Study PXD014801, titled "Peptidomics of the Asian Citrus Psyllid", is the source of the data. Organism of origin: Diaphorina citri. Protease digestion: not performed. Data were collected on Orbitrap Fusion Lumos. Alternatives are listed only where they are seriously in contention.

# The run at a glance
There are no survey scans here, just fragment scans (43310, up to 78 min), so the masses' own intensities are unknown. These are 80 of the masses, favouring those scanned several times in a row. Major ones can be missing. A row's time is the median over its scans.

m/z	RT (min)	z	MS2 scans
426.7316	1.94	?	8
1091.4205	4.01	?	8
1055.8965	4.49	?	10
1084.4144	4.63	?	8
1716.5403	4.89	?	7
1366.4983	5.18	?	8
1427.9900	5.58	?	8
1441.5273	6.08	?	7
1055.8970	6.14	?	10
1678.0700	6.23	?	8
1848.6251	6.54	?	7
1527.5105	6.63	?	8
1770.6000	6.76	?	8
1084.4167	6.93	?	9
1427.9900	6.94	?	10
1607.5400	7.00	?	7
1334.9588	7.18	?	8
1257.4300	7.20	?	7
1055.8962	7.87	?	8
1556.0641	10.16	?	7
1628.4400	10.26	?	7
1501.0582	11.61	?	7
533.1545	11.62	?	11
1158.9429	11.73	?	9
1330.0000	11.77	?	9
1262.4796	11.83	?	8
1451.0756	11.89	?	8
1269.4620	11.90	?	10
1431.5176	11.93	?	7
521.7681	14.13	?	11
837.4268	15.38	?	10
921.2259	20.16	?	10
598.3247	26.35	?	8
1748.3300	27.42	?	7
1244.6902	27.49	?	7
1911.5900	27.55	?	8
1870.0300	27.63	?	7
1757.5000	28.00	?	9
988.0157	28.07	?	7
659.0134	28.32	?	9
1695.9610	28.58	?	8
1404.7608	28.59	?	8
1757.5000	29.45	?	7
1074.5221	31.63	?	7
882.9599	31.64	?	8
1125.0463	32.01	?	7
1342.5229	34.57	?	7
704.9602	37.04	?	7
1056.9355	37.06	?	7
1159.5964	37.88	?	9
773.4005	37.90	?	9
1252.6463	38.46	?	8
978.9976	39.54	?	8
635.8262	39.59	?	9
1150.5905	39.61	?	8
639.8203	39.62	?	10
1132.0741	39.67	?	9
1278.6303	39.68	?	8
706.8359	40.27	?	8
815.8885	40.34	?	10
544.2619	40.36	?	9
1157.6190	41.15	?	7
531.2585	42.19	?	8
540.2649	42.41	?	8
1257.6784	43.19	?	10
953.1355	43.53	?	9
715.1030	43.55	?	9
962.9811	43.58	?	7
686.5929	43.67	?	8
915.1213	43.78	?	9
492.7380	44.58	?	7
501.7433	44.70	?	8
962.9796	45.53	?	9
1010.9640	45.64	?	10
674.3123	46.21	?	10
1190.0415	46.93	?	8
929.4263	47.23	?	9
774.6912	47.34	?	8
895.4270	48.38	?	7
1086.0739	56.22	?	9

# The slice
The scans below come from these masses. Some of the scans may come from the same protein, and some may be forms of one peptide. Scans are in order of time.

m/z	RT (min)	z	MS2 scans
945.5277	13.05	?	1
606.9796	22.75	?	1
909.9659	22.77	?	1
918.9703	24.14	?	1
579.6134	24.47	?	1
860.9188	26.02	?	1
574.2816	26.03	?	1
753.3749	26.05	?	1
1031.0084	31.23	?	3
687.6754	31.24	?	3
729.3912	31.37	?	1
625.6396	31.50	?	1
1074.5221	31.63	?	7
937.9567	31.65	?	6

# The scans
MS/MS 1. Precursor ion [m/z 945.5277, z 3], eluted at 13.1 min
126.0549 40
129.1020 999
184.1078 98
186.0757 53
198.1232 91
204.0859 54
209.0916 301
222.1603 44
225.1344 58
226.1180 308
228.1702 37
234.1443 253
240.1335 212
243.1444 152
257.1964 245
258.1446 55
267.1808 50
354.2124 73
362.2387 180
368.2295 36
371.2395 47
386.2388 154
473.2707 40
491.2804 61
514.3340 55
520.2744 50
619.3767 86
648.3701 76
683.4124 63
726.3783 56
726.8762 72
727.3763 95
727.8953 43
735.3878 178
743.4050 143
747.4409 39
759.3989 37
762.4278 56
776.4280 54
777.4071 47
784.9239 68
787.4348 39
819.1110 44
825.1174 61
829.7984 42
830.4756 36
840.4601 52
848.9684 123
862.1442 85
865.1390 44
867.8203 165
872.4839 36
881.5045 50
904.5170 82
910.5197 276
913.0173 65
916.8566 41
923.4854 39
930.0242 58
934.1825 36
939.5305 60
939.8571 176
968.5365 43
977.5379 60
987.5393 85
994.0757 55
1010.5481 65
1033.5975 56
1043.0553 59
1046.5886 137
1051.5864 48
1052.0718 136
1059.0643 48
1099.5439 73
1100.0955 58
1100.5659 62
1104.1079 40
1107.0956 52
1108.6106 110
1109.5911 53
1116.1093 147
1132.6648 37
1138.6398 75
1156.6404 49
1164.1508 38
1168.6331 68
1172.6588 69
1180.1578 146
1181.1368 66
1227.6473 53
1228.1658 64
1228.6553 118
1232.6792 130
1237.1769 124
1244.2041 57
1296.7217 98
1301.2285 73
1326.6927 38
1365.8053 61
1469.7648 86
Assigned peaks: {"y_2": 234.1443, "y_3": 362.2387, "y_4": 491.2804, "y_5": 619.3767, "y_7": 881.5045, "y_8": 1010.5481, "y_9": 1138.6398, "y_11": 1365.8053, "y_11 2+": 683.4124, "y_17 2+": 1046.5886, "y_18 2+": 1104.1079, "y_19 2+": 1168.6331, "y_20 2+": 1232.6792, "y_21 2+": 1296.7217, "b_2": 243.1444, "b_3": 371.2395, "b_6": 743.4050, "b_9": 1156.6404, "b_12": 1469.7648, "b_12 2+": 735.3878, "b_13 2+": 784.9239, "b_14 2+": 848.9684, "b_15 2+": 913.0173, "b_16 2+": 977.5379, "b_17 2+": 1059.0643, "b_18 2+": 1108.6106, "b_19 2+": 1172.6588, "b_20 2+": 1237.1769, "b_21 2+": 1301.2285, "y_4-H2O": 473.2707, "b_2-H2O": 225.1344, "b_2-NH3": 226.1180, "b_3-NH3": 354.2124, "b_6-NH3": 726.3783, "b_12-NH3 2+": 726.8762, "b_14-NH3 2+": 840.4601, "b_16-H2O 2+": 968.5365, "b_18-NH3 2+": 1100.0955, "b_19-NH3 2+": 1164.1508, "b_20-H2O 2+": 1228.1658, "b_20-NH3 2+": 1228.6553, "precursor-H2O 3+": 939.5305, "precursor-NH3 3+": 939.8571, "int. VK": 228.1702, "int. KE-H2O": 240.1335, "int. KK": 257.1964, "int. KE": 258.1446, "int. KKE-H2O": 368.2295, "int. KKE": 386.2388, "int. KKKE": 514.3340, "int. KEYV": 520.2744, "b_12-NH3 2+ M+1": 727.3763}
Sequences that fit:
  NKKKEDERKPTDVKKEYVKEKKS | 0.98
Protein: Eukaryotic translation initiation factor 5B-like (LOC103514258, A0A1S3DB58)

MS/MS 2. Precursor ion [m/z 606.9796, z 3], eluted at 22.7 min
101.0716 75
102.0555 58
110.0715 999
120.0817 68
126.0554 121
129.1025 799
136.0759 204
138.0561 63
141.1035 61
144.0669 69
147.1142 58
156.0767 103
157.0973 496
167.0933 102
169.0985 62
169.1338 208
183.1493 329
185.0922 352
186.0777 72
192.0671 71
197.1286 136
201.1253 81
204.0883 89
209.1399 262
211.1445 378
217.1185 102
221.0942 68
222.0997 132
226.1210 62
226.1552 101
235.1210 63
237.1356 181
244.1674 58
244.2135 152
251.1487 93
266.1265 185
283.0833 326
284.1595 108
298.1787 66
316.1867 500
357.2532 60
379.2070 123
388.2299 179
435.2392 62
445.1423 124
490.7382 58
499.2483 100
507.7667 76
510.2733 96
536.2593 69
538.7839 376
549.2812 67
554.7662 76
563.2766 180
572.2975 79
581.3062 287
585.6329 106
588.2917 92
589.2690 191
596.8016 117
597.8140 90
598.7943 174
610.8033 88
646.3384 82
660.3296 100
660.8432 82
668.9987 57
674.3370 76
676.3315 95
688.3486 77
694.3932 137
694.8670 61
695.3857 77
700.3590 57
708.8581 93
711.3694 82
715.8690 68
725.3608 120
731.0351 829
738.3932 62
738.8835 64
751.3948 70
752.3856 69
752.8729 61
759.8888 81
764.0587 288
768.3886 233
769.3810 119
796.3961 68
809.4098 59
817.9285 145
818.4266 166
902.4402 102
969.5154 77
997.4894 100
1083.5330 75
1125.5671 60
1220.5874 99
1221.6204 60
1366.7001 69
Assigned peaks: {"y_3": 316.1867, "y_5": 510.2733, "y_6": 581.3062, "y_7": 694.3932, "y_12 2+": 660.8432, "y_13 2+": 711.3694, "y_14 2+": 768.3886, "y_15 2+": 817.9285, "b_2": 185.0922, "b_3": 284.1595, "b_5": 499.2483, "b_7": 769.3810, "b_9": 997.4894, "b_10 2+": 563.2766, "b_13": 1366.7001, "b_14 2+": 752.3856, "y_2-H2O": 201.1253, "y_3-H2O": 298.1787, "y_4-H2O": 435.2392, "y_14-NH3 2+": 759.8888, "y_15-NH3 2+": 809.4098, "b_7-H2O": 751.3948, "b_9-NH3 2+": 490.7382, "b_10-NH3 2+": 554.7662, "b_11-NH3": 1221.6204, "b_11-H2O 2+": 610.8033, "b_12-H2O 2+": 646.3384, "a_2": 157.0973, "int. AGH": 266.1265, "Imm-Q": 101.0716, "Imm-H": 110.0715, "y_15 2+ M+1": 818.4266}
Sequences that fit:
  SPVNTRNNNQIAGHPLS | 0.99
Protein: Ion transport peptide-like isoform X1 (LOC103514417, A0A3Q0J3X2)

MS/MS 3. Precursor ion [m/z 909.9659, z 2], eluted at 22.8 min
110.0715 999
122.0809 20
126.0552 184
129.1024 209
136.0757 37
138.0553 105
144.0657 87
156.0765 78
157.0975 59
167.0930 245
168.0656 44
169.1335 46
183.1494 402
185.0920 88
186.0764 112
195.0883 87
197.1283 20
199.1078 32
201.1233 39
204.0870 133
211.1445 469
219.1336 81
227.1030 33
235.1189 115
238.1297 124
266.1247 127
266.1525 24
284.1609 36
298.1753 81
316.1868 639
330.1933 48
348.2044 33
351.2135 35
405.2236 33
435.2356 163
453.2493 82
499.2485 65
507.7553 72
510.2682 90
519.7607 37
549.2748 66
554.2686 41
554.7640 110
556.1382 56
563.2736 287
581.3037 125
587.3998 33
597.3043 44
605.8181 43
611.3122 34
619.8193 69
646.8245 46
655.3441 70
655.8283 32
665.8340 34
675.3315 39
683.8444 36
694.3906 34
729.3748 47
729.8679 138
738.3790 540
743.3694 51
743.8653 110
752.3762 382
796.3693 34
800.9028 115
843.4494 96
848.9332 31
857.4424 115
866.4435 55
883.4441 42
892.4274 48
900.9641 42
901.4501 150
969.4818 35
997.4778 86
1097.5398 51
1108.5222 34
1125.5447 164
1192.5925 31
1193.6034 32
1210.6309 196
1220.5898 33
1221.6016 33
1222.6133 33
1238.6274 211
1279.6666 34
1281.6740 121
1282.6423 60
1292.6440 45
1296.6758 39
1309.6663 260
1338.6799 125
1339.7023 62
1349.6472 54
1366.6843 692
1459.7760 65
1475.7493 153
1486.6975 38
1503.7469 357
Same neutral mass as scan 2, at another charge and at about the same time. The peaks in common include that scan's b_9, b_10 2+, b_13, b_14 2+, y_3, y_5, y_6 and y_7.
Assigned peaks: {"y_2": 219.1336, "y_3": 316.1868, "y_4": 453.2493, "y_5": 510.2682, "y_6": 581.3037, "y_7": 694.3906, "y_16 2+": 866.4435, "b_2": 185.0920, "b_3": 284.1609, "b_5": 499.2485, "b_6": 655.3441, "b_8": 883.4441, "b_9": 997.4778, "b_10": 1125.5447, "b_10 2+": 563.2736, "b_11": 1238.6274, "b_11 2+": 619.8193, "b_12": 1309.6663, "b_13": 1366.6843, "b_13 2+": 683.8444, "b_14": 1503.7469, "b_14 2+": 752.3762, "b_15 2+": 800.9028, "b_16 2+": 857.4424, "y_2-H2O": 201.1233, "y_3-H2O": 298.1753, "y_4-H2O": 435.2356, "b_3-H2O": 266.1525, "b_10-NH3": 1108.5222, "b_10-H2O 2+": 554.2686, "b_10-NH3 2+": 554.7640, "b_11-NH3": 1221.6016, "b_11-NH3 2+": 611.3122, "b_12-NH3": 1292.6440, "b_12-NH3 2+": 646.8245, "b_13-NH3": 1349.6472, "b_13-NH3 2+": 675.3315, "b_14-NH3": 1486.6975, "b_14-H2O 2+": 743.3694, "b_14-NH3 2+": 743.8653, "b_16-NH3 2+": 848.9332, "a_2": 157.0975, "a_9": 969.4818, "a_10": 1097.5398, "a_11": 1210.6309, "a_12": 1281.6740, "a_14": 1475.7493, "precursor-H2O 2+": 900.9641, "precursor-NH3 2+": 901.4501, "int. GH-CO": 167.0930, "int. PV-CO": 169.1335, "int. PL-CO": 183.1494, "int. GH": 195.0883, "int. PV": 197.1283, "int. PL": 211.1445, "int. HP": 235.1189, "int. AGH": 266.1247, "int. HPL": 348.2044, "int. GHPL": 405.2236, "Imm-H": 110.0715, "b_11-NH3 M+1": 1222.6133}
Sequences that fit:
  SPVNTRNNNQIAGHPLS | 0.99
Protein: Ion transport peptide-like isoform X1 (LOC103514417, A0A3Q0J3X2)

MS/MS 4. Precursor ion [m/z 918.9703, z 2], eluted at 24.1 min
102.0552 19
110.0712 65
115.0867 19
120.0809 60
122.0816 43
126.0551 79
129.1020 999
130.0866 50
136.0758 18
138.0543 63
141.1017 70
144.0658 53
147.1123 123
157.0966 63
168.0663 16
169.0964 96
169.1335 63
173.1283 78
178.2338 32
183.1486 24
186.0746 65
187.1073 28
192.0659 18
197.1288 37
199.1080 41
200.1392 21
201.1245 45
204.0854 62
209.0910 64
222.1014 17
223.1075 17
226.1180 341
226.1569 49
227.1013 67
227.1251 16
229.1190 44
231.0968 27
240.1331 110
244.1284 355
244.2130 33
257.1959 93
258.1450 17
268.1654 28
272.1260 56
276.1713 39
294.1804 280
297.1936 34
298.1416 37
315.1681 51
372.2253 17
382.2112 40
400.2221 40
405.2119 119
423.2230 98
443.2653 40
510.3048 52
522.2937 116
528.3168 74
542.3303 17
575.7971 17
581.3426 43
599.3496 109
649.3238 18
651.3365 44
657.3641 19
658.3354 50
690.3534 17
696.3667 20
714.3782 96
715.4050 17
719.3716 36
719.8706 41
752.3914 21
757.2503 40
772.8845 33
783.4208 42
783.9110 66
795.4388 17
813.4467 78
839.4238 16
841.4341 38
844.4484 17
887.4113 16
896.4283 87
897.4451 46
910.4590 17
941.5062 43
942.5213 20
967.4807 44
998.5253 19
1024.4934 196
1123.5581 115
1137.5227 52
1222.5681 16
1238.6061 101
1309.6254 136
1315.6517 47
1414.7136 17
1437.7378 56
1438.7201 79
Assigned peaks: {"y_1": 147.1123, "y_2": 294.1804, "y_3": 423.2230, "y_4": 522.2937, "y_5": 651.3365, "y_6": 752.3914, "y_7": 839.4238, "y_8": 896.4283, "y_9": 967.4807, "y_10": 1024.4934, "y_11": 1123.5581, "y_12": 1238.6061, "y_13": 1309.6254, "y_14": 1437.7378, "y_14 2+": 719.3716, "y_15 2+": 783.4208, "b_2": 157.0966, "b_3": 272.1260, "b_4": 400.2221, "b_5": 528.3168, "b_6": 599.3496, "b_7": 714.3782, "b_8": 813.4467, "b_10": 941.5062, "b_11": 998.5253, "b_14": 1315.6517, "b_14 2+": 658.3354, "b_15": 1414.7136, "y_1-NH3": 130.0866, "y_2-H2O": 276.1713, "y_3-H2O": 405.2119, "b_4-H2O": 382.2112, "b_5-H2O": 510.3048, "b_6-H2O": 581.3426, "b_7-H2O": 696.3667, "b_8-H2O": 795.4388, "b_14-H2O 2+": 649.3238, "a_2": 129.1020, "a_3": 244.1284, "a_4": 372.2253, "precursor-NH3 2+": 910.4590, "int. KA": 200.1392, "int. EV-CO": 201.1245, "int. EV": 229.1190, "int. TE": 231.0968, "int. KK": 257.1959, "int. KAD": 315.1681, "int. DKKA": 443.2653, "Imm-E": 102.0552, "Imm-F": 120.0809, "y_14 2+ M+1": 719.8706}
Sequences that fit:
  GVDKKADVGAGSTEVEFK | 0.99
Protein: 40S ribosomal protein S10-like (LOC103519819, Q0PXY1)

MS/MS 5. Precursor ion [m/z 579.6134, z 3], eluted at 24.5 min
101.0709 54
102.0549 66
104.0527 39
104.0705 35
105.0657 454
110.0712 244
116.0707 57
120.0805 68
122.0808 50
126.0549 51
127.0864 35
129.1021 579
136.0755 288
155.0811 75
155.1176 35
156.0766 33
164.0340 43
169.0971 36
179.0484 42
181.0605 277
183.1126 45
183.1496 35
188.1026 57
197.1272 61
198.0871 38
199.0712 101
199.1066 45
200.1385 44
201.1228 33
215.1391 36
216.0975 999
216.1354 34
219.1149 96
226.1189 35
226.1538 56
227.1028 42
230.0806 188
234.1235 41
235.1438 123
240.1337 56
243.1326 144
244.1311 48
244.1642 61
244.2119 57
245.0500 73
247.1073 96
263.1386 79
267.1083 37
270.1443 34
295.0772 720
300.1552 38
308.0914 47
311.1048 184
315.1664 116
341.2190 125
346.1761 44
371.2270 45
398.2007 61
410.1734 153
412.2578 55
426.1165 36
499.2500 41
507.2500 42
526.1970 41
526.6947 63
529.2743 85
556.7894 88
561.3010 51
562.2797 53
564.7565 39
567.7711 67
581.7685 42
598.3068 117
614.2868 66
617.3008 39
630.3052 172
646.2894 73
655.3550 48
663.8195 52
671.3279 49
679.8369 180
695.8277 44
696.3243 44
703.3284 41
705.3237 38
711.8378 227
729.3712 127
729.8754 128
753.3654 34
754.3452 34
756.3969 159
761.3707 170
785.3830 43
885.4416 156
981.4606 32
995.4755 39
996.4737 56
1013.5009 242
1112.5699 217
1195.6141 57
Assigned peaks: {"y_3": 398.2007, "y_4": 499.2500, "y_5": 655.3550, "y_6": 756.3969, "y_7": 885.4416, "y_8": 1013.5009, "y_8 2+": 507.2500, "y_9": 1112.5699, "y_9 2+": 556.7894, "y_10 2+": 630.3052, "y_11 2+": 711.8378, "y_12 2+": 761.3707, "b_2": 216.0975, "b_3": 315.1664, "y_2-H2O": 243.1326, "y_8-NH3": 996.4737, "y_10-CH4SO 2+": 598.3068, "y_11-CH4SO 2+": 679.8369, "y_11-NH3 2+": 703.3284, "y_12-CH4SO 2+": 729.3712, "b_2-H2O": 198.0871, "b_2-NH3": 199.0712, "a_2": 188.1026, "int. VYM(ox)": 410.1734, "Imm-Q": 101.0709, "Imm-E": 102.0549, "Imm-M": 104.0527, "Imm-H": 110.0712, "Imm-Y": 136.0755, "y_12-CH4SO 2+ M+1": 729.8754}
Sequences that fit:
  SQVYM(ox)VQETRTHEI | 0.99
Protein: Paramyosin, long form (LOC103508718, A0A3Q0IRX6)

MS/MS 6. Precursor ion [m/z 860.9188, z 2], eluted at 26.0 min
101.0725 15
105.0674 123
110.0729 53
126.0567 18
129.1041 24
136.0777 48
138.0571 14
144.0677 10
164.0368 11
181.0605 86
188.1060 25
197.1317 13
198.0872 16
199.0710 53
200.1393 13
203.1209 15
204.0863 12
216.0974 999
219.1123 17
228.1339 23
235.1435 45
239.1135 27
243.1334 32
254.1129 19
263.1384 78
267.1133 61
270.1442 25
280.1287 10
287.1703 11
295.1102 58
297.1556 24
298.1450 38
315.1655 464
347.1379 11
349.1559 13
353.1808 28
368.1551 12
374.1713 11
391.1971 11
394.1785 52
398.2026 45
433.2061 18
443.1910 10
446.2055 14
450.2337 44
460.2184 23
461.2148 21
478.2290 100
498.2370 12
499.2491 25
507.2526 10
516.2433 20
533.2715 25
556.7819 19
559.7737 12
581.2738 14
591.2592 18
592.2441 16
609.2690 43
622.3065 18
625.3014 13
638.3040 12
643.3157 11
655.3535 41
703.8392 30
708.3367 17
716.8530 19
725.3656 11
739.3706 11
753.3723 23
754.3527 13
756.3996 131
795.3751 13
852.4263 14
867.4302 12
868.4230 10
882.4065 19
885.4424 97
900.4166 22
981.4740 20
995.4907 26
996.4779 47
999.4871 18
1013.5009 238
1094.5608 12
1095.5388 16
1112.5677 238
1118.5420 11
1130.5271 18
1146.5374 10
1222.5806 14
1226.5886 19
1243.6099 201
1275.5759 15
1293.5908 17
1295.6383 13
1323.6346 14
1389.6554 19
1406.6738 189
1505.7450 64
Against scan 5, the neutral mass is about 16.00 Da lighter. Shared peaks include that scan's y_4, y_5, y_6, y_7, y_8, y_8 2+, y_9 and y_9 2+. Moved by the same mass, divided by the ion's charge: that scan's y_10 2+ to 622.3065, y_11 2+ to 703.8392, y_12 2+ to 753.3723.
Assigned peaks: {"y_3": 398.2026, "y_4": 499.2491, "y_5": 655.3535, "y_6": 756.3996, "y_7": 885.4424, "y_8": 1013.5009, "y_8 2+": 507.2526, "y_9": 1112.5677, "y_9 2+": 556.7819, "y_10": 1243.6099, "y_10 2+": 622.3065, "y_11": 1406.6738, "y_11 2+": 703.8392, "y_12": 1505.7450, "y_12 2+": 753.3723, "b_2": 216.0974, "b_3": 315.1655, "b_4": 478.2290, "b_5": 609.2690, "b_6": 708.3367, "b_10": 1222.5806, "b_11": 1323.6346, "b_13 2+": 795.3751, "y_2-H2O": 243.1334, "y_6-NH3": 739.3706, "y_7-H2O": 867.4302, "y_7-NH3": 868.4230, "y_8-H2O": 995.4907, "y_8-NH3": 996.4779, "y_9-H2O": 1094.5608, "y_9-NH3": 1095.5388, "y_10-NH3": 1226.5886, "y_11-NH3": 1389.6554, "b_2-H2O": 198.0872, "b_2-NH3": 199.0710, "b_3-H2O": 297.1556, "b_4-H2O": 460.2184, "b_5-H2O": 591.2592, "b_5-NH3": 592.2441, "a_3": 287.1703, "a_4": 450.2337, "a_5": 581.2738, "a_11": 1295.6383, "int. QV-CO": 200.1393, "int. QV": 228.1339, "int. VY-CO": 235.1435, "int. TH": 239.1135, "int. VY": 263.1384, "int. YM-CO": 267.1133, "int. YM": 295.1102, "int. THE": 368.1551, "int. QVY": 391.1971, "int. VYM": 394.1785, "Imm-H": 110.0729, "Imm-Y": 136.0777}
Sequences that fit:
  SQVYMVQETRTHEI | 0.99
Protein: Paramyosin, long form (LOC103508718, A0A3Q0IRX6)

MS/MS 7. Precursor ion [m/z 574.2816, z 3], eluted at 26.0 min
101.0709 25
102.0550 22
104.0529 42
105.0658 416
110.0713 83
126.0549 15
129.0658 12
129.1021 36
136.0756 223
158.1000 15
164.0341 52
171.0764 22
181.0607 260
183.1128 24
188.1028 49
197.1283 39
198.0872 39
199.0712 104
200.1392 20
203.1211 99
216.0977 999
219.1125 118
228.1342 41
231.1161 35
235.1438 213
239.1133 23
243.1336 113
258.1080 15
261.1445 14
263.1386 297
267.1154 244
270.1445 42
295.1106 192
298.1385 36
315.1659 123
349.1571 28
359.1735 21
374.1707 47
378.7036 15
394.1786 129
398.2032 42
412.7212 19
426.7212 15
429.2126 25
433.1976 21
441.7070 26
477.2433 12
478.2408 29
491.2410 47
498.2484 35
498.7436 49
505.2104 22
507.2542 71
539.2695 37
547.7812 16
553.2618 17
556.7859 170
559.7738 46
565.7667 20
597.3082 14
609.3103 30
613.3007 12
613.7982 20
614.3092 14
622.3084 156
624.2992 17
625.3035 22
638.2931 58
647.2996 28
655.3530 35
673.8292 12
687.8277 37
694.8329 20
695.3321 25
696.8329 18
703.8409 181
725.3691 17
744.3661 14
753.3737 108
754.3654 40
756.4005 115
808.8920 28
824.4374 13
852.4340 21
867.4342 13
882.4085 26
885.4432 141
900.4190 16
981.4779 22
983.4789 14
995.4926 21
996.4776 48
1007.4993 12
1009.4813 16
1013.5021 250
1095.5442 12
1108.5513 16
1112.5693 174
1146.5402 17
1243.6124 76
The same neutral mass as scan 6, at another charge and at about the same time. The peaks in common include that scan's y_8, y_8 2+, y_9, y_9 2+, y_10, y_10 2+, y_11 2+ and y_12 2+.
Assigned peaks: {"y_2": 261.1445, "y_3": 398.2032, "y_5": 655.3530, "y_6": 756.4005, "y_6 2+": 378.7036, "y_7": 885.4432, "y_8": 1013.5021, "y_8 2+": 507.2542, "y_9": 1112.5693, "y_9 2+": 556.7859, "y_10": 1243.6124, "y_10 2+": 622.3084, "y_11 2+": 703.8409, "y_12 2+": 753.3737, "b_2": 216.0977, "b_3": 315.1659, "y_2-H2O": 243.1336, "y_7-H2O": 867.4342, "y_8-H2O": 995.4926, "y_8-NH3": 996.4776, "y_8-H2O 2+": 498.2484, "y_8-NH3 2+": 498.7436, "y_9-NH3": 1095.5442, "y_9-H2O 2+": 547.7812, "y_10-H2O 2+": 613.3007, "y_10-NH3 2+": 613.7982, "y_11-H2O 2+": 694.8329, "y_11-NH3 2+": 695.3321, "y_12-H2O 2+": 744.3661, "y_13-NH3 2+": 808.8920, "b_2-H2O": 198.0872, "b_2-NH3": 199.0712, "b_3-NH3": 298.1385, "a_2": 188.1028, "int. QV-CO": 200.1392, "int. MV-CO": 203.1211, "int. QV": 228.1342, "int. MV": 231.1161, "int. VY-CO": 235.1438, "int. TH": 239.1133, "int. QE": 258.1080, "int. VY": 263.1386, "int. YM-CO": 267.1154, "int. YM": 295.1106, "int. MVQ": 359.1735, "int. VYM": 394.1786, "Imm-Q": 101.0709, "Imm-E": 102.0550, "Imm-M": 104.0529, "Imm-H": 110.0713, "Imm-Y": 136.0756}
Sequences that fit:
  SQVYMVQETRTHEI | 0.99
Protein: Paramyosin, long form (LOC103508718, A0A3Q0IRX6)

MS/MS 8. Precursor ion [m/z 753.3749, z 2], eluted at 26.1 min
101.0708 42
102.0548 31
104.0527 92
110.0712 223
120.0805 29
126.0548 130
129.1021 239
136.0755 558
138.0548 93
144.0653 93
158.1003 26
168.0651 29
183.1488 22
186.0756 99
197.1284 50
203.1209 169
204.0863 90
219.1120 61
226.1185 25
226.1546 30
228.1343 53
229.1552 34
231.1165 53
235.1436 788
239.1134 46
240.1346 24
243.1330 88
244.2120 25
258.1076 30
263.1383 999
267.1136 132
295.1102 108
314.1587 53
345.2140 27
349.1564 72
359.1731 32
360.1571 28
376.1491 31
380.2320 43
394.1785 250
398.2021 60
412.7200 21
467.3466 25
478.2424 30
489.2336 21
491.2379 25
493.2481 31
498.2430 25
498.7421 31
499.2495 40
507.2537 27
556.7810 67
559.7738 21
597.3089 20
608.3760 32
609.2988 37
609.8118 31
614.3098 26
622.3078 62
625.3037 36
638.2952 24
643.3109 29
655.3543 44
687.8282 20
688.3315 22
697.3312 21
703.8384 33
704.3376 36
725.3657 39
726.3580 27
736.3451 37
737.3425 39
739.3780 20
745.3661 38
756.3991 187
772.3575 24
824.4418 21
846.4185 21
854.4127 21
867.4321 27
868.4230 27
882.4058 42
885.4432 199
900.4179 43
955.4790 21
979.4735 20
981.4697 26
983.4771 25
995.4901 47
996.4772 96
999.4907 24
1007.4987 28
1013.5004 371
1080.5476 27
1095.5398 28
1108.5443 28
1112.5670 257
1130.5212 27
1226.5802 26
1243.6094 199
Compared with scan 7, the neutral mass is about 215.09 Da lighter. The peaks in common include that scan's y_6, y_7, y_8, y_8 2+, y_9, y_10, y_10 2+ and y_11 2+.
Assigned peaks: {"y_3": 398.2021, "y_4": 499.2495, "y_5": 655.3543, "y_6": 756.3991, "y_7": 885.4432, "y_8": 1013.5004, "y_8 2+": 507.2537, "y_9": 1112.5670, "y_10": 1243.6094, "y_10 2+": 622.3078, "y_11 2+": 703.8384, "b_2": 263.1383, "b_3": 394.1785, "b_4": 493.2481, "b_8": 1007.4987, "b_9": 1108.5443, "b_11 2+": 687.8282, "y_2-H2O": 243.1330, "y_6-NH3": 739.3780, "y_7-H2O": 867.4321, "y_7-NH3": 868.4230, "y_8-H2O": 995.4901, "y_8-NH3": 996.4772, "y_8-H2O 2+": 498.2430, "y_8-NH3 2+": 498.7421, "y_9-NH3": 1095.5398, "y_10-NH3": 1226.5802, "a_2": 235.1436, "a_9": 1080.5476, "int. MV-CO": 203.1209, "int. VQ": 228.1343, "int. MV": 231.1165, "int. TH": 239.1134, "int. QE": 258.1076, "int. YM-CO": 267.1136, "int. YM": 295.1102, "int. MVQ": 359.1731, "Imm-Q": 101.0708, "Imm-E": 102.0548, "Imm-M": 104.0527, "Imm-H": 110.0712, "Imm-Y": 136.0755, "b_11 2+ M+1": 688.3315, "y_11 2+ M+1": 704.3376}
Sequences that fit:
  VYMVQETRTHEI | 0.99
Protein: Paramyosin, long form (LOC103508718, A0A3Q0IRX6)

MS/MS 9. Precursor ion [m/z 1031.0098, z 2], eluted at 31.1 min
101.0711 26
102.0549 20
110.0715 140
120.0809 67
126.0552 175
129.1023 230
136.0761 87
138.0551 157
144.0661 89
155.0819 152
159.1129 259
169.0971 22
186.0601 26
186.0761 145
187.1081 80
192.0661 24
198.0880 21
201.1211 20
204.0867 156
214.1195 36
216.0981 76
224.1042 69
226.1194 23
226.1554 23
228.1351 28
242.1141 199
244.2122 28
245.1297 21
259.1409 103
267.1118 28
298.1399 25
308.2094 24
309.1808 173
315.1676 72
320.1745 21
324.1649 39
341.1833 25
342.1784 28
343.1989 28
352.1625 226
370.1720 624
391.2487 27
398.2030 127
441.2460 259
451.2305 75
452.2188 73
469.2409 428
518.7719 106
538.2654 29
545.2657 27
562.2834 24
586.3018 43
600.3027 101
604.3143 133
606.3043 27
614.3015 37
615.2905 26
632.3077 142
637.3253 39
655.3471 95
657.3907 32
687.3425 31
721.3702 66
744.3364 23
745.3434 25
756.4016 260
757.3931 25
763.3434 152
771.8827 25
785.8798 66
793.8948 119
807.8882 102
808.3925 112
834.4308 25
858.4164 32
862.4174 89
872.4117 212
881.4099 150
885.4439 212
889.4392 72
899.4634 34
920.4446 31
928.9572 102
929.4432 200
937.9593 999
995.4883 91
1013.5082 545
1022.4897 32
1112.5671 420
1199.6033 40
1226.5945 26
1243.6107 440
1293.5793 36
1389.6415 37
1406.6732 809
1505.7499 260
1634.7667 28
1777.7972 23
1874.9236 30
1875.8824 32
Against scan 6, the neutral mass is about 340.18 Da heavier. Recurring here: that scan's y_3, y_6, y_7, y_8, y_9, y_10 and y_12. Shifted by that mass: scan 6's b_3 to 655.3471 (b_7 here).
Assigned peaks: {"y_3": 398.2030, "y_6": 756.4016, "y_7": 885.4439, "y_8": 1013.5082, "y_9": 1112.5671, "y_10": 1243.6107, "y_12": 1505.7499, "y_15 2+": 889.4392, "y_16": 1874.9236, "y_16 2+": 937.9593, "b_2": 187.1081, "b_4": 341.1833, "b_7": 655.3471, "b_13": 1406.6732, "y_8-H2O": 995.4883, "y_10-NH3": 1226.5945, "y_13-H2O 2+": 808.3925, "y_16-H2O 2+": 928.9572, "y_16-NH3 2+": 929.4432, "b_2-H2O": 169.0971, "b_6-H2O": 538.2654, "b_7-H2O": 637.3253, "b_13-NH3": 1389.6415, "a_2": 159.1129, "precursor-NH3 2+": 1022.4897, "int. PG": 155.0819, "int. SQ-H2O": 198.0880, "int. SQ": 216.0981, "int. PGS-H2O": 224.1042, "int. QV": 228.1351, "int. PGS": 242.1141, "int. HE": 267.1118, "int. SQV": 315.1676, "int. PGSQ": 370.1720, "int. PGSQV": 469.2409, "int. PGSQVY": 632.3077, "Imm-Q": 101.0711, "Imm-E": 102.0549, "Imm-H": 110.0715, "Imm-Y": 136.0761}
Sequences that fit:
  SVPGSQVYMVQETRTHEI | 0.60
  SVPGQSVYMVQETRTHEI | 0.40
Protein: Paramyosin, long form (LOC103508718, A0A3Q0IRX6), if the peptide is right

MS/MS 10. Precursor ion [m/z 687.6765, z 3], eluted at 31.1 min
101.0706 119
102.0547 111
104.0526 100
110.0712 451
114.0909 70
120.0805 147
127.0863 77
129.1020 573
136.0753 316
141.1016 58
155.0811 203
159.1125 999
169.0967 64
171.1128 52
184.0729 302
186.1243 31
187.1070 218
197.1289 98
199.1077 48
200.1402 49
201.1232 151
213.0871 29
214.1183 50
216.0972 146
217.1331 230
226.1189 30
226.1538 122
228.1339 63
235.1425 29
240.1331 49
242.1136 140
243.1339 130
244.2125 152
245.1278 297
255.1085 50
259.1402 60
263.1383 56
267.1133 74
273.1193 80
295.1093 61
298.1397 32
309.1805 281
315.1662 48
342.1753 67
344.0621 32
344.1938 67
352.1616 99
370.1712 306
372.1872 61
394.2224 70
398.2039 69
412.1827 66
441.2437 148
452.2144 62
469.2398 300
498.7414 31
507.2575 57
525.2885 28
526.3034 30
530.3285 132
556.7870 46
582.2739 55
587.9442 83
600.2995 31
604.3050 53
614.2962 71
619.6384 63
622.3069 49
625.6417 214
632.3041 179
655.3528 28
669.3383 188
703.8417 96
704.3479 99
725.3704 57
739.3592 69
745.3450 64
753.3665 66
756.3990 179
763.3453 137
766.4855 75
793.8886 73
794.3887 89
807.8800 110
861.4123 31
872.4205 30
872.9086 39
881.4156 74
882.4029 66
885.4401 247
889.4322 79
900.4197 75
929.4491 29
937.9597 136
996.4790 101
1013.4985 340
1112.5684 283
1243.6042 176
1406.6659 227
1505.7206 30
Against scan 6, this peptide measures about 340.18 Da heavier. Recurring here: scan 6's y_8 2+, y_9, y_9 2+, y_10, y_10 2+, y_11 2+, y_12 and y_12 2+. Shifted by that mass: that scan's b_3 to 655.3528 (b_7 here).
Assigned peaks: {"y_3": 398.2039, "y_6": 756.3990, "y_7": 885.4401, "y_8": 1013.4985, "y_8 2+": 507.2575, "y_9": 1112.5684, "y_9 2+": 556.7870, "y_10": 1243.6042, "y_10 2+": 622.3069, "y_11 2+": 703.8417, "y_12": 1505.7206, "y_12 2+": 753.3665, "y_15 2+": 889.4322, "y_16 2+": 937.9597, "y_16 3+": 625.6417, "b_2": 187.1070, "b_7": 655.3528, "b_13": 1406.6659, "y_1-H2O": 114.0909, "y_2-H2O": 243.1339, "y_6-NH3": 739.3592, "y_8-NH3": 996.4790, "y_8-NH3 2+": 498.7414, "y_16-NH3 2+": 929.4491, "b_2-H2O": 169.0967, "a_2": 159.1125, "int. PGS": 242.1136, "int. GSQ-H2O": 255.1085, "int. GSQ": 273.1193, "int. SQV": 315.1662, "int. PGSQ": 370.1712, "int. GSQV": 372.1872, "int. PGSQV": 469.2398, "int. PGSQVY": 632.3041, "Imm-Q": 101.0706, "Imm-E": 102.0547, "Imm-M": 104.0526, "Imm-H": 110.0712, "Imm-Y": 136.0753, "y_11 2+ M+1": 704.3479}
Sequences that fit:
  SVPGSQVYMVQETRTHEI | 0.98
Protein: Paramyosin, long form (LOC103508718, A0A3Q0IRX6)

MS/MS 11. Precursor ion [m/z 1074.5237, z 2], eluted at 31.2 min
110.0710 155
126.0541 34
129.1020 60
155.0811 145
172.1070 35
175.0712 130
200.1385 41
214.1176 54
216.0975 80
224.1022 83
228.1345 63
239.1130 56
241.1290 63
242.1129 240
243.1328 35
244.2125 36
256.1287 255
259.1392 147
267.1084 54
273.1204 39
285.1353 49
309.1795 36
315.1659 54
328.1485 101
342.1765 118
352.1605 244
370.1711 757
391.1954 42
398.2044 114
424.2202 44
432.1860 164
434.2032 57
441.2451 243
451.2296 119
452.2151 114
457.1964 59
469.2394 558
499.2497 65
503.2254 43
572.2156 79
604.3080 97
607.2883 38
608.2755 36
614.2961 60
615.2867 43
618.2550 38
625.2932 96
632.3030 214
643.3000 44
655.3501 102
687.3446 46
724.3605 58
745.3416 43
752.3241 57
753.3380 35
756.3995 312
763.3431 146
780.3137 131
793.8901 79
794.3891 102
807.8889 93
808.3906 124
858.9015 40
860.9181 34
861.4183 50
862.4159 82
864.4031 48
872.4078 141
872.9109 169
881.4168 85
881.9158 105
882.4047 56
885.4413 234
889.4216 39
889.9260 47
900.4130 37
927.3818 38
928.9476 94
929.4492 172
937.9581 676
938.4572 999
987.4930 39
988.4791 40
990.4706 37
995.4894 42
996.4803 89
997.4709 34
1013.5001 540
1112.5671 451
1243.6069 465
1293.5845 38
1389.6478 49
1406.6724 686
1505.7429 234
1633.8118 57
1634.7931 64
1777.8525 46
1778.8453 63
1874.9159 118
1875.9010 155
Compared with scan 10, the neutral mass is about 87.03 Da heavier. The peaks in common include that scan's y_6, y_7, y_8, y_9, y_10, y_12, y_15 2+ and y_16 2+.
Assigned peaks: {"y_3": 398.2044, "y_4": 499.2497, "y_5": 655.3501, "y_6": 756.3995, "y_7": 885.4413, "y_8": 1013.5001, "y_9": 1112.5671, "y_10": 1243.6069, "y_11": 1406.6724, "y_12": 1505.7429, "y_13": 1633.8118, "y_14 2+": 860.9181, "y_15": 1777.8525, "y_15 2+": 889.4216, "y_16": 1874.9159, "y_16 2+": 937.9581, "y_17 2+": 987.4930, "b_2": 175.0712, "b_7": 643.3000, "y_2-H2O": 243.1328, "y_8-H2O": 995.4894, "y_8-NH3": 996.4803, "y_11-NH3": 1389.6478, "y_13-H2O 2+": 808.3906, "y_16-H2O 2+": 928.9476, "y_16-NH3 2+": 929.4492, "b_3-H2O": 256.1287, "b_7-H2O": 625.2932, "b_8-H2O": 724.3605, "int. PG": 155.0811, "int. QV-CO": 200.1385, "int. SQ": 216.0975, "int. PGS-H2O": 224.1022, "int. QV": 228.1345, "int. TH": 239.1130, "int. PGS": 242.1129, "int. HE": 267.1084, "int. GSQ": 273.1204, "int. SQV": 315.1659, "int. PGSQ": 370.1711, "int. QVY": 391.1954, "int. PGSQV": 469.2394, "int. PGSQVY": 632.3030, "Imm-H": 110.0710, "y_14 2+ M+1": 861.4183, "y_15 2+ M+1": 889.9260, "y_16 2+ M+1": 938.4572, "y_15 M+1": 1778.8453}
Sequences that fit:
  SSVPGSQVYMVQETRTHEI | 0.99
Protein: Paramyosin, long form (LOC103508718, A0A3Q0IRX6)

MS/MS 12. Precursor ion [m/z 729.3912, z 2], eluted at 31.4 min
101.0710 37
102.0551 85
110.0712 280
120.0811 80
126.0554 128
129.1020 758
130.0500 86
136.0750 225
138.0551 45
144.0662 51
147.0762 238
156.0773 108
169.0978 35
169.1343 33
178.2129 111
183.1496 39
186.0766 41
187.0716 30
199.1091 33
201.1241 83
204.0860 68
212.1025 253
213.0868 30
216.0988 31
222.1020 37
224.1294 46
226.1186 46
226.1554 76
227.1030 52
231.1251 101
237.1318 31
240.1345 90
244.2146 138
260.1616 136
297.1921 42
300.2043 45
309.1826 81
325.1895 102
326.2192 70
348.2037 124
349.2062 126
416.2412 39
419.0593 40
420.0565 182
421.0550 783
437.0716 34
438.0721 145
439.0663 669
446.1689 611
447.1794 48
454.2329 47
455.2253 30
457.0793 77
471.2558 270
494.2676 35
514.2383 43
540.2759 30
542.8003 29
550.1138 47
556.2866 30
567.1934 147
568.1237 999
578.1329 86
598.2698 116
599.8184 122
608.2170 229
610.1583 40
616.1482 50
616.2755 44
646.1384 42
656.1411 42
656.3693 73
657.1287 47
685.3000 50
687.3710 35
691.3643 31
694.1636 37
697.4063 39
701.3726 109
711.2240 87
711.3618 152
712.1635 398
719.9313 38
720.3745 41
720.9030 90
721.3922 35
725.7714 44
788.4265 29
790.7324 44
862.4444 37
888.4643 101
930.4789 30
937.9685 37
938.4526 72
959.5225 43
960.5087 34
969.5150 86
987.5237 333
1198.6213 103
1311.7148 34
Assigned peaks: {"y_1": 147.0762, "y_2": 260.1616, "y_4": 471.2558, "b_2": 169.0978, "b_3": 297.1921, "b_8": 888.4643, "b_9": 987.5237, "b_9 2+": 494.2676, "b_10 2+": 542.8003, "b_11": 1198.6213, "b_11 2+": 599.8184, "b_12": 1311.7148, "b_12 2+": 656.3693, "y_1-NH3": 130.0500, "y_4-NH3": 454.2329, "b_4-H2O": 416.2412, "b_9-H2O": 969.5150, "precursor-H2O 2+": 720.3745, "Imm-Q": 101.0710, "Imm-E": 102.0551, "Imm-H": 110.0712}
Sequences that fit:
  APKHPELDVPNLQ | 0.99
Protein: 40S ribosomal protein S10-like (LOC103519819, Q0PXY1)

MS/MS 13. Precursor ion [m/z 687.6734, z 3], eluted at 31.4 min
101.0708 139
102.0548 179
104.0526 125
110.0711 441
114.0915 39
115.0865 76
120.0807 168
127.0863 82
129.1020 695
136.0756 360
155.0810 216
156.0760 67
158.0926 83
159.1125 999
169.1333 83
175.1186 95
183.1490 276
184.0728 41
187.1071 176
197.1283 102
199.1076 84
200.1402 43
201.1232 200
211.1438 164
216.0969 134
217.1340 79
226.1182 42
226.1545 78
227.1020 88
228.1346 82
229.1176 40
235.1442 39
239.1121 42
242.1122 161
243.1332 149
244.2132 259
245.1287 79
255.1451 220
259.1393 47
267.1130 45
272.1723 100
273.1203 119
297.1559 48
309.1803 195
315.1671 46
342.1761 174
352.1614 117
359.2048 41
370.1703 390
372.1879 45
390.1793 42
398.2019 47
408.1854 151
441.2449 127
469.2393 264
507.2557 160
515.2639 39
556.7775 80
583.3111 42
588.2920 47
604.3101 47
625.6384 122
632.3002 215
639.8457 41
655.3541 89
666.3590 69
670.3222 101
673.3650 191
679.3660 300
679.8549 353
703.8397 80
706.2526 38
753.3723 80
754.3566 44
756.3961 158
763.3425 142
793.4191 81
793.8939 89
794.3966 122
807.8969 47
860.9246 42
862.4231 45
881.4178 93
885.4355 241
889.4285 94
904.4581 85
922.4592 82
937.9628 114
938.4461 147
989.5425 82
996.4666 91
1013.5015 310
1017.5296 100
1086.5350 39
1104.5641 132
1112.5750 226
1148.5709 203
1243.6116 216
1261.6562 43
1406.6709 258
The same precursor as scan 10 and at about the same time. The peaks in common include that scan's y_9, y_9 2+, y_10, y_11 2+, y_12 2+, y_15 2+, y_16 2+ and y_16 3+.
Assigned peaks: {"y_3": 398.2019, "y_6": 756.3961, "y_7": 885.4355, "y_8": 1013.5015, "y_8 2+": 507.2557, "y_9": 1112.5750, "y_9 2+": 556.7775, "y_10": 1243.6116, "y_11 2+": 703.8397, "y_12 2+": 753.3723, "y_14 2+": 860.9246, "y_15 2+": 889.4285, "y_16 2+": 937.9628, "y_16 3+": 625.6384, "b_2": 187.1071, "b_7": 655.3541, "b_13": 1406.6709, "y_1-H2O": 114.0915, "y_2-H2O": 243.1332, "y_8-NH3": 996.4666, "a_2": 159.1125, "int. PGS": 242.1122, "int. GSQ": 273.1203, "int. SQV-H2O": 297.1559, "int. SQV": 315.1671, "int. TRT": 359.2048, "int. PGSQ": 370.1703, "int. GSQV": 372.1879, "int. PGSQV": 469.2393, "int. PGSQVY": 632.3002, "Imm-Q": 101.0708, "Imm-E": 102.0548, "Imm-M": 104.0526, "Imm-H": 110.0711, "Imm-Y": 136.0756}
Sequences that fit:
  SVPGSQVYMVQETRTHEI | 0.99
Protein: Paramyosin, long form (LOC103508718, A0A3Q0IRX6)

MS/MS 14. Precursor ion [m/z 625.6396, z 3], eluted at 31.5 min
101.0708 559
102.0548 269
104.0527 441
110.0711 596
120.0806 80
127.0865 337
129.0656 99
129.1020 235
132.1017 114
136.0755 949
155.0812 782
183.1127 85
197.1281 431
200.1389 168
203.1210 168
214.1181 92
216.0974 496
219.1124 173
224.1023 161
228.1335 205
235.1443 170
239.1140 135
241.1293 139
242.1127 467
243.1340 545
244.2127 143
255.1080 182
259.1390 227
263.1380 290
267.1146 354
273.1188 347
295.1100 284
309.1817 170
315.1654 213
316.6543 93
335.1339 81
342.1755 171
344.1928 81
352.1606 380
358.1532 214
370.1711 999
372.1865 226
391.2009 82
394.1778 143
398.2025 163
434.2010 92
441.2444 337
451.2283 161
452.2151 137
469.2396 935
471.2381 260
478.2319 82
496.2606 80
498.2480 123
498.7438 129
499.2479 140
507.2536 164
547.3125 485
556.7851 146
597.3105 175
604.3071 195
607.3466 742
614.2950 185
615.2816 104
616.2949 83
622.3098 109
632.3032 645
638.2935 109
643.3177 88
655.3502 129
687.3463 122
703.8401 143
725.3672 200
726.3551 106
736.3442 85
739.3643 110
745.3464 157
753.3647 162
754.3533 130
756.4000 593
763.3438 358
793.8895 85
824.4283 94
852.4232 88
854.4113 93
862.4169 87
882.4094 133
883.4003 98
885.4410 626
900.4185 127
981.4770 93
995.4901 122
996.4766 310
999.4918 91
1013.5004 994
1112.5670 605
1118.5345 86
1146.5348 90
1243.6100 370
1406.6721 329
Relative to scan 6, the neutral mass is about 154.07 Da heavier. Shared peaks include scan 6's y_8, y_8 2+, y_9, y_9 2+, y_10, y_10 2+, y_11 and y_11 2+. Moved by the same mass: scan 6's b_2 to 370.1711 (b_4 here), b_3 to 469.2396 (b_5 here), b_4 to 632.3032 (b_6 here), b_5 to 763.3438 (b_7 here), b_6 to 862.4169 (b_8 here).
Assigned peaks: {"y_1": 132.1017, "y_3": 398.2025, "y_4": 499.2479, "y_5": 655.3502, "y_6": 756.4000, "y_7": 885.4410, "y_8": 1013.5004, "y_8 2+": 507.2536, "y_9": 1112.5670, "y_9 2+": 556.7851, "y_10": 1243.6100, "y_10 2+": 622.3098, "y_11": 1406.6721, "y_11 2+": 703.8401, "b_2": 155.0812, "b_3": 242.1127, "b_4": 370.1711, "b_5": 469.2396, "b_6": 632.3032, "b_7": 763.3438, "b_8": 862.4169, "b_13 2+": 739.3643, "y_2-H2O": 243.1340, "y_8-H2O": 995.4901, "y_8-NH3": 996.4766, "y_8-H2O 2+": 498.2480, "y_8-NH3 2+": 498.7438, "b_3-H2O": 224.1023, "b_4-H2O": 352.1606, "b_5-H2O": 451.2283, "b_5-NH3": 452.2151, "b_6-H2O": 614.2950, "b_6-NH3": 615.2816, "a_2": 127.0865, "a_3": 214.1181, "a_4": 342.1755, "a_5": 441.2444, "a_6": 604.3071, "int. QV-CO": 200.1389, "int. SQ": 216.0974, "int. QV": 228.1335, "int. VY-CO": 235.1443, "int. TH": 239.1140, "int. GSQ-H2O": 255.1080, "int. VY": 263.1380, "int. YM-CO": 267.1146, "int. GSQ": 273.1188, "int. YM": 295.1100, "int. SQV": 315.1654, "int. GSQV": 372.1865, "int. VYM": 394.1778, "int. SQVY": 478.2319, "int. TRTH": 496.2606, "Imm-Q": 101.0708, "Imm-E": 102.0548, "Imm-M": 104.0527, "Imm-H": 110.0711, "Imm-Y": 136.0755}
Sequences that fit:
  PGSQVYMVQETRTHEI | 0.99
Protein: Paramyosin, long form (LOC103508718, A0A3Q0IRX6)

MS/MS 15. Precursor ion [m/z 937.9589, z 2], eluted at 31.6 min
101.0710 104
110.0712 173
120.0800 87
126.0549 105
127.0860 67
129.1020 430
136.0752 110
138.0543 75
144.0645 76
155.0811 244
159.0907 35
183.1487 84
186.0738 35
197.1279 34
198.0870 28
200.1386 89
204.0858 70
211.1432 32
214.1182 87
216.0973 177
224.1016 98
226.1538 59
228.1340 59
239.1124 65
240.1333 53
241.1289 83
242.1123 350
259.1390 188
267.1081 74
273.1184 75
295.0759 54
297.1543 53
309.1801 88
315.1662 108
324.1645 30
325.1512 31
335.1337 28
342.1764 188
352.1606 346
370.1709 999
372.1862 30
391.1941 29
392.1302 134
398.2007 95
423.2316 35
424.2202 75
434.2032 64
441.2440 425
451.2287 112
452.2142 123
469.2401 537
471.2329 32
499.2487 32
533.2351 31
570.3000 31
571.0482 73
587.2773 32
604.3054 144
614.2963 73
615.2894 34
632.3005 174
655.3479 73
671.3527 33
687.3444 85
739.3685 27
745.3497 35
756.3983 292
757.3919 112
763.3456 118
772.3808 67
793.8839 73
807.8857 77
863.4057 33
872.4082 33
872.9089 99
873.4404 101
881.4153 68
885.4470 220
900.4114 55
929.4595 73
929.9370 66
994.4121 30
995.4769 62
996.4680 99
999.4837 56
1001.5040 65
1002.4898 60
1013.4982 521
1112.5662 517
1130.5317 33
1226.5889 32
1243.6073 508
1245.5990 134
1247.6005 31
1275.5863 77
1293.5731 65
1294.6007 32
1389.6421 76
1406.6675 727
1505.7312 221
Same neutral mass as scan 14, at another charge and at about the same time. Shared peaks include that scan's y_4, y_5, y_6, y_7, y_8, y_9, y_10 and y_11.
Assigned peaks: {"y_3": 398.2007, "y_4": 499.2487, "y_5": 655.3479, "y_6": 756.3983, "y_7": 885.4470, "y_8": 1013.4982, "y_9": 1112.5662, "y_10": 1243.6073, "y_11": 1406.6675, "y_12": 1505.7312, "b_2": 155.0811, "b_3": 242.1123, "b_4": 370.1709, "b_5": 469.2401, "b_6": 632.3005, "b_7": 763.3456, "b_14 2+": 807.8857, "b_15 2+": 872.4082, "y_8-H2O": 995.4769, "y_8-NH3": 996.4680, "y_10-NH3": 1226.5889, "y_11-NH3": 1389.6421, "b_3-H2O": 224.1016, "b_4-H2O": 352.1606, "b_5-H2O": 451.2287, "b_5-NH3": 452.2142, "b_6-H2O": 614.2963, "b_15-H2O 2+": 863.4057, "a_2": 127.0860, "a_3": 214.1182, "a_4": 342.1764, "a_5": 441.2440, "a_6": 604.3054, "int. SQ-H2O": 198.0870, "int. QV-CO": 200.1386, "int. SQ": 216.0973, "int. QV": 228.1340, "int. TH": 239.1124, "int. HE": 267.1081, "int. GSQ": 273.1184, "int. SQV-H2O": 297.1543, "int. SQV": 315.1662, "int. GSQV": 372.1862, "int. QVY": 391.1941, "Imm-Q": 101.0710, "Imm-H": 110.0712, "Imm-Y": 136.0752}
Sequences that fit:
  PGSQVYMVQETRTHEI | 0.99
Protein: Paramyosin, long form (LOC103508718, A0A3Q0IRX6)

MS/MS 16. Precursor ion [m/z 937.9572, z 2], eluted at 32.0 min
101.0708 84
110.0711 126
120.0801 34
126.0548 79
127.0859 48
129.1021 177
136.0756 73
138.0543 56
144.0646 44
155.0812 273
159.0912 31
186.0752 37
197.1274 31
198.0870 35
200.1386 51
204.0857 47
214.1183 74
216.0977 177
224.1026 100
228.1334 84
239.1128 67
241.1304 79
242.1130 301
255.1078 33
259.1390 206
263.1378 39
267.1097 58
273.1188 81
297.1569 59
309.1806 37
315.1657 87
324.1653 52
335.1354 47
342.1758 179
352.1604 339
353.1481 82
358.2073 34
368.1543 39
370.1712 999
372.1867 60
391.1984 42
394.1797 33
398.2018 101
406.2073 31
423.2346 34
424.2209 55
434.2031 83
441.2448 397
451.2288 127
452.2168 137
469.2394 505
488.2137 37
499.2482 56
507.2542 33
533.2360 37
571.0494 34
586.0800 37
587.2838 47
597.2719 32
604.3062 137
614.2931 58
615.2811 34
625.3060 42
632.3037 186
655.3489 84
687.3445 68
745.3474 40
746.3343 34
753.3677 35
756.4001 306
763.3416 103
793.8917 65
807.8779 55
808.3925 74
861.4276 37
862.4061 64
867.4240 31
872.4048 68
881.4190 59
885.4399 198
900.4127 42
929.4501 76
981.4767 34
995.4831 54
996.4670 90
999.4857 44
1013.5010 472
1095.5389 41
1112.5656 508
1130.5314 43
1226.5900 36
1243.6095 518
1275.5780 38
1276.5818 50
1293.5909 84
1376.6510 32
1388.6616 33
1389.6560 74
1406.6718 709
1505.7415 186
Same neutral mass as scan 14, at another charge. Shared peaks include scan 14's y_5, y_6, y_7, y_8, y_8 2+, y_9, y_10 and y_11.
Assigned peaks: {"y_3": 398.2018, "y_4": 499.2482, "y_5": 655.3489, "y_6": 756.4001, "y_7": 885.4399, "y_8": 1013.5010, "y_8 2+": 507.2542, "y_9": 1112.5656, "y_10": 1243.6095, "y_11": 1406.6718, "y_12": 1505.7415, "y_12 2+": 753.3677, "b_2": 155.0812, "b_3": 242.1130, "b_4": 370.1712, "b_5": 469.2394, "b_6": 632.3037, "b_7": 763.3416, "b_8": 862.4061, "b_12": 1376.6510, "b_14 2+": 807.8779, "b_15 2+": 872.4048, "y_7-H2O": 867.4240, "y_8-H2O": 995.4831, "y_8-NH3": 996.4670, "y_9-NH3": 1095.5389, "y_10-NH3": 1226.5900, "y_11-H2O": 1388.6616, "y_11-NH3": 1389.6560, "y_13-H2O 2+": 808.3925, "b_3-H2O": 224.1026, "b_4-H2O": 352.1604, "b_4-NH3": 353.1481, "b_5-H2O": 451.2288, "b_5-NH3": 452.2168, "b_6-H2O": 614.2931, "b_6-NH3": 615.2811, "a_2": 127.0859, "a_3": 214.1183, "a_4": 342.1758, "a_5": 441.2448, "a_6": 604.3062, "precursor-NH3 2+": 929.4501, "int. SQ-H2O": 198.0870, "int. QV-CO": 200.1386, "int. SQ": 216.0977, "int. QV": 228.1334, "int. TH": 239.1128, "int. GSQ-H2O": 255.1078, "int. VY": 263.1378, "int. HE": 267.1097, "int. GSQ": 273.1188, "int. SQV-H2O": 297.1569, "int. SQV": 315.1657, "int. THE": 368.1543, "int. GSQV": 372.1867, "int. QVY": 391.1984, "int. VYM": 394.1797, "int. MVQE": 488.2137, "Imm-Q": 101.0708, "Imm-H": 110.0711, "Imm-Y": 136.0756}
Sequences that fit:
  PGSQVYMVQETRTHEI | 0.98
Protein: Paramyosin, long form (LOC103508718, A0A3Q0IRX6)

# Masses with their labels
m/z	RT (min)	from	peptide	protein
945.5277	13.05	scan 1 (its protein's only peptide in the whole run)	NKKKEDERKPTDVKKEYVKEKKS	Eukaryotic translation initiation factor 5B-like (A0A1S3DB58) (rests on one peptide)
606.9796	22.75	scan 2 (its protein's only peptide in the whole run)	SPVNTRNNNQIAGHPLS	Ion transport peptide-like isoform X1 (A0A3Q0J3X2) (rests on one peptide)
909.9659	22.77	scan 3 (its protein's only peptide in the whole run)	SPVNTRNNNQIAGHPLS	Ion transport peptide-like isoform X1 (A0A3Q0J3X2) (rests on one peptide)
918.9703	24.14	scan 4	GVDKKADVGAGSTEVEFK	40S ribosomal protein S10-like (Q0PXY1)
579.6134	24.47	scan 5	SQVYM(ox)VQETRTHEI	Paramyosin, long form (A0A3Q0IRX6)
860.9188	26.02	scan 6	SQVYMVQETRTHEI	Paramyosin, long form (A0A3Q0IRX6)
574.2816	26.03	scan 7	SQVYMVQETRTHEI	Paramyosin, long form (A0A3Q0IRX6)
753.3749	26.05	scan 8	VYMVQETRTHEI	Paramyosin, long form (A0A3Q0IRX6)
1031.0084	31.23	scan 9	SVPGSQVYMVQETRTHEI (uncertain)	Paramyosin, long form (A0A3Q0IRX6), if the peptide is right
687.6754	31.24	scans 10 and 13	SVPGSQVYMVQETRTHEI	Paramyosin, long form (A0A3Q0IRX6)
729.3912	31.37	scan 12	APKHPELDVPNLQ	40S ribosomal protein S10-like (Q0PXY1)
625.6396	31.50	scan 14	PGSQVYMVQETRTHEI	Paramyosin, long form (A0A3Q0IRX6)
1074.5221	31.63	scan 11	SSVPGSQVYMVQETRTHEI	Paramyosin, long form (A0A3Q0IRX6)
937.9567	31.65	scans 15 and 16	PGSQVYMVQETRTHEI	Paramyosin, long form (A0A3Q0IRX6)

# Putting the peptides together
- Scans 4 and 12: 2 peptides of 40S ribosomal protein S10-like (LOC103519819, Q0PXY1). These scans cover residues 29-41 and 129-146 of its 159 residues.
- Scans 5, 6, 7, 8, 10, 11, 13, 14, 15 and 16: 5 peptides of Paramyosin, long form (LOC103508718, A0A3Q0IRX6). These scans cover residues 1331-1349 of its 1349 residues. Scan 9 may belong here too.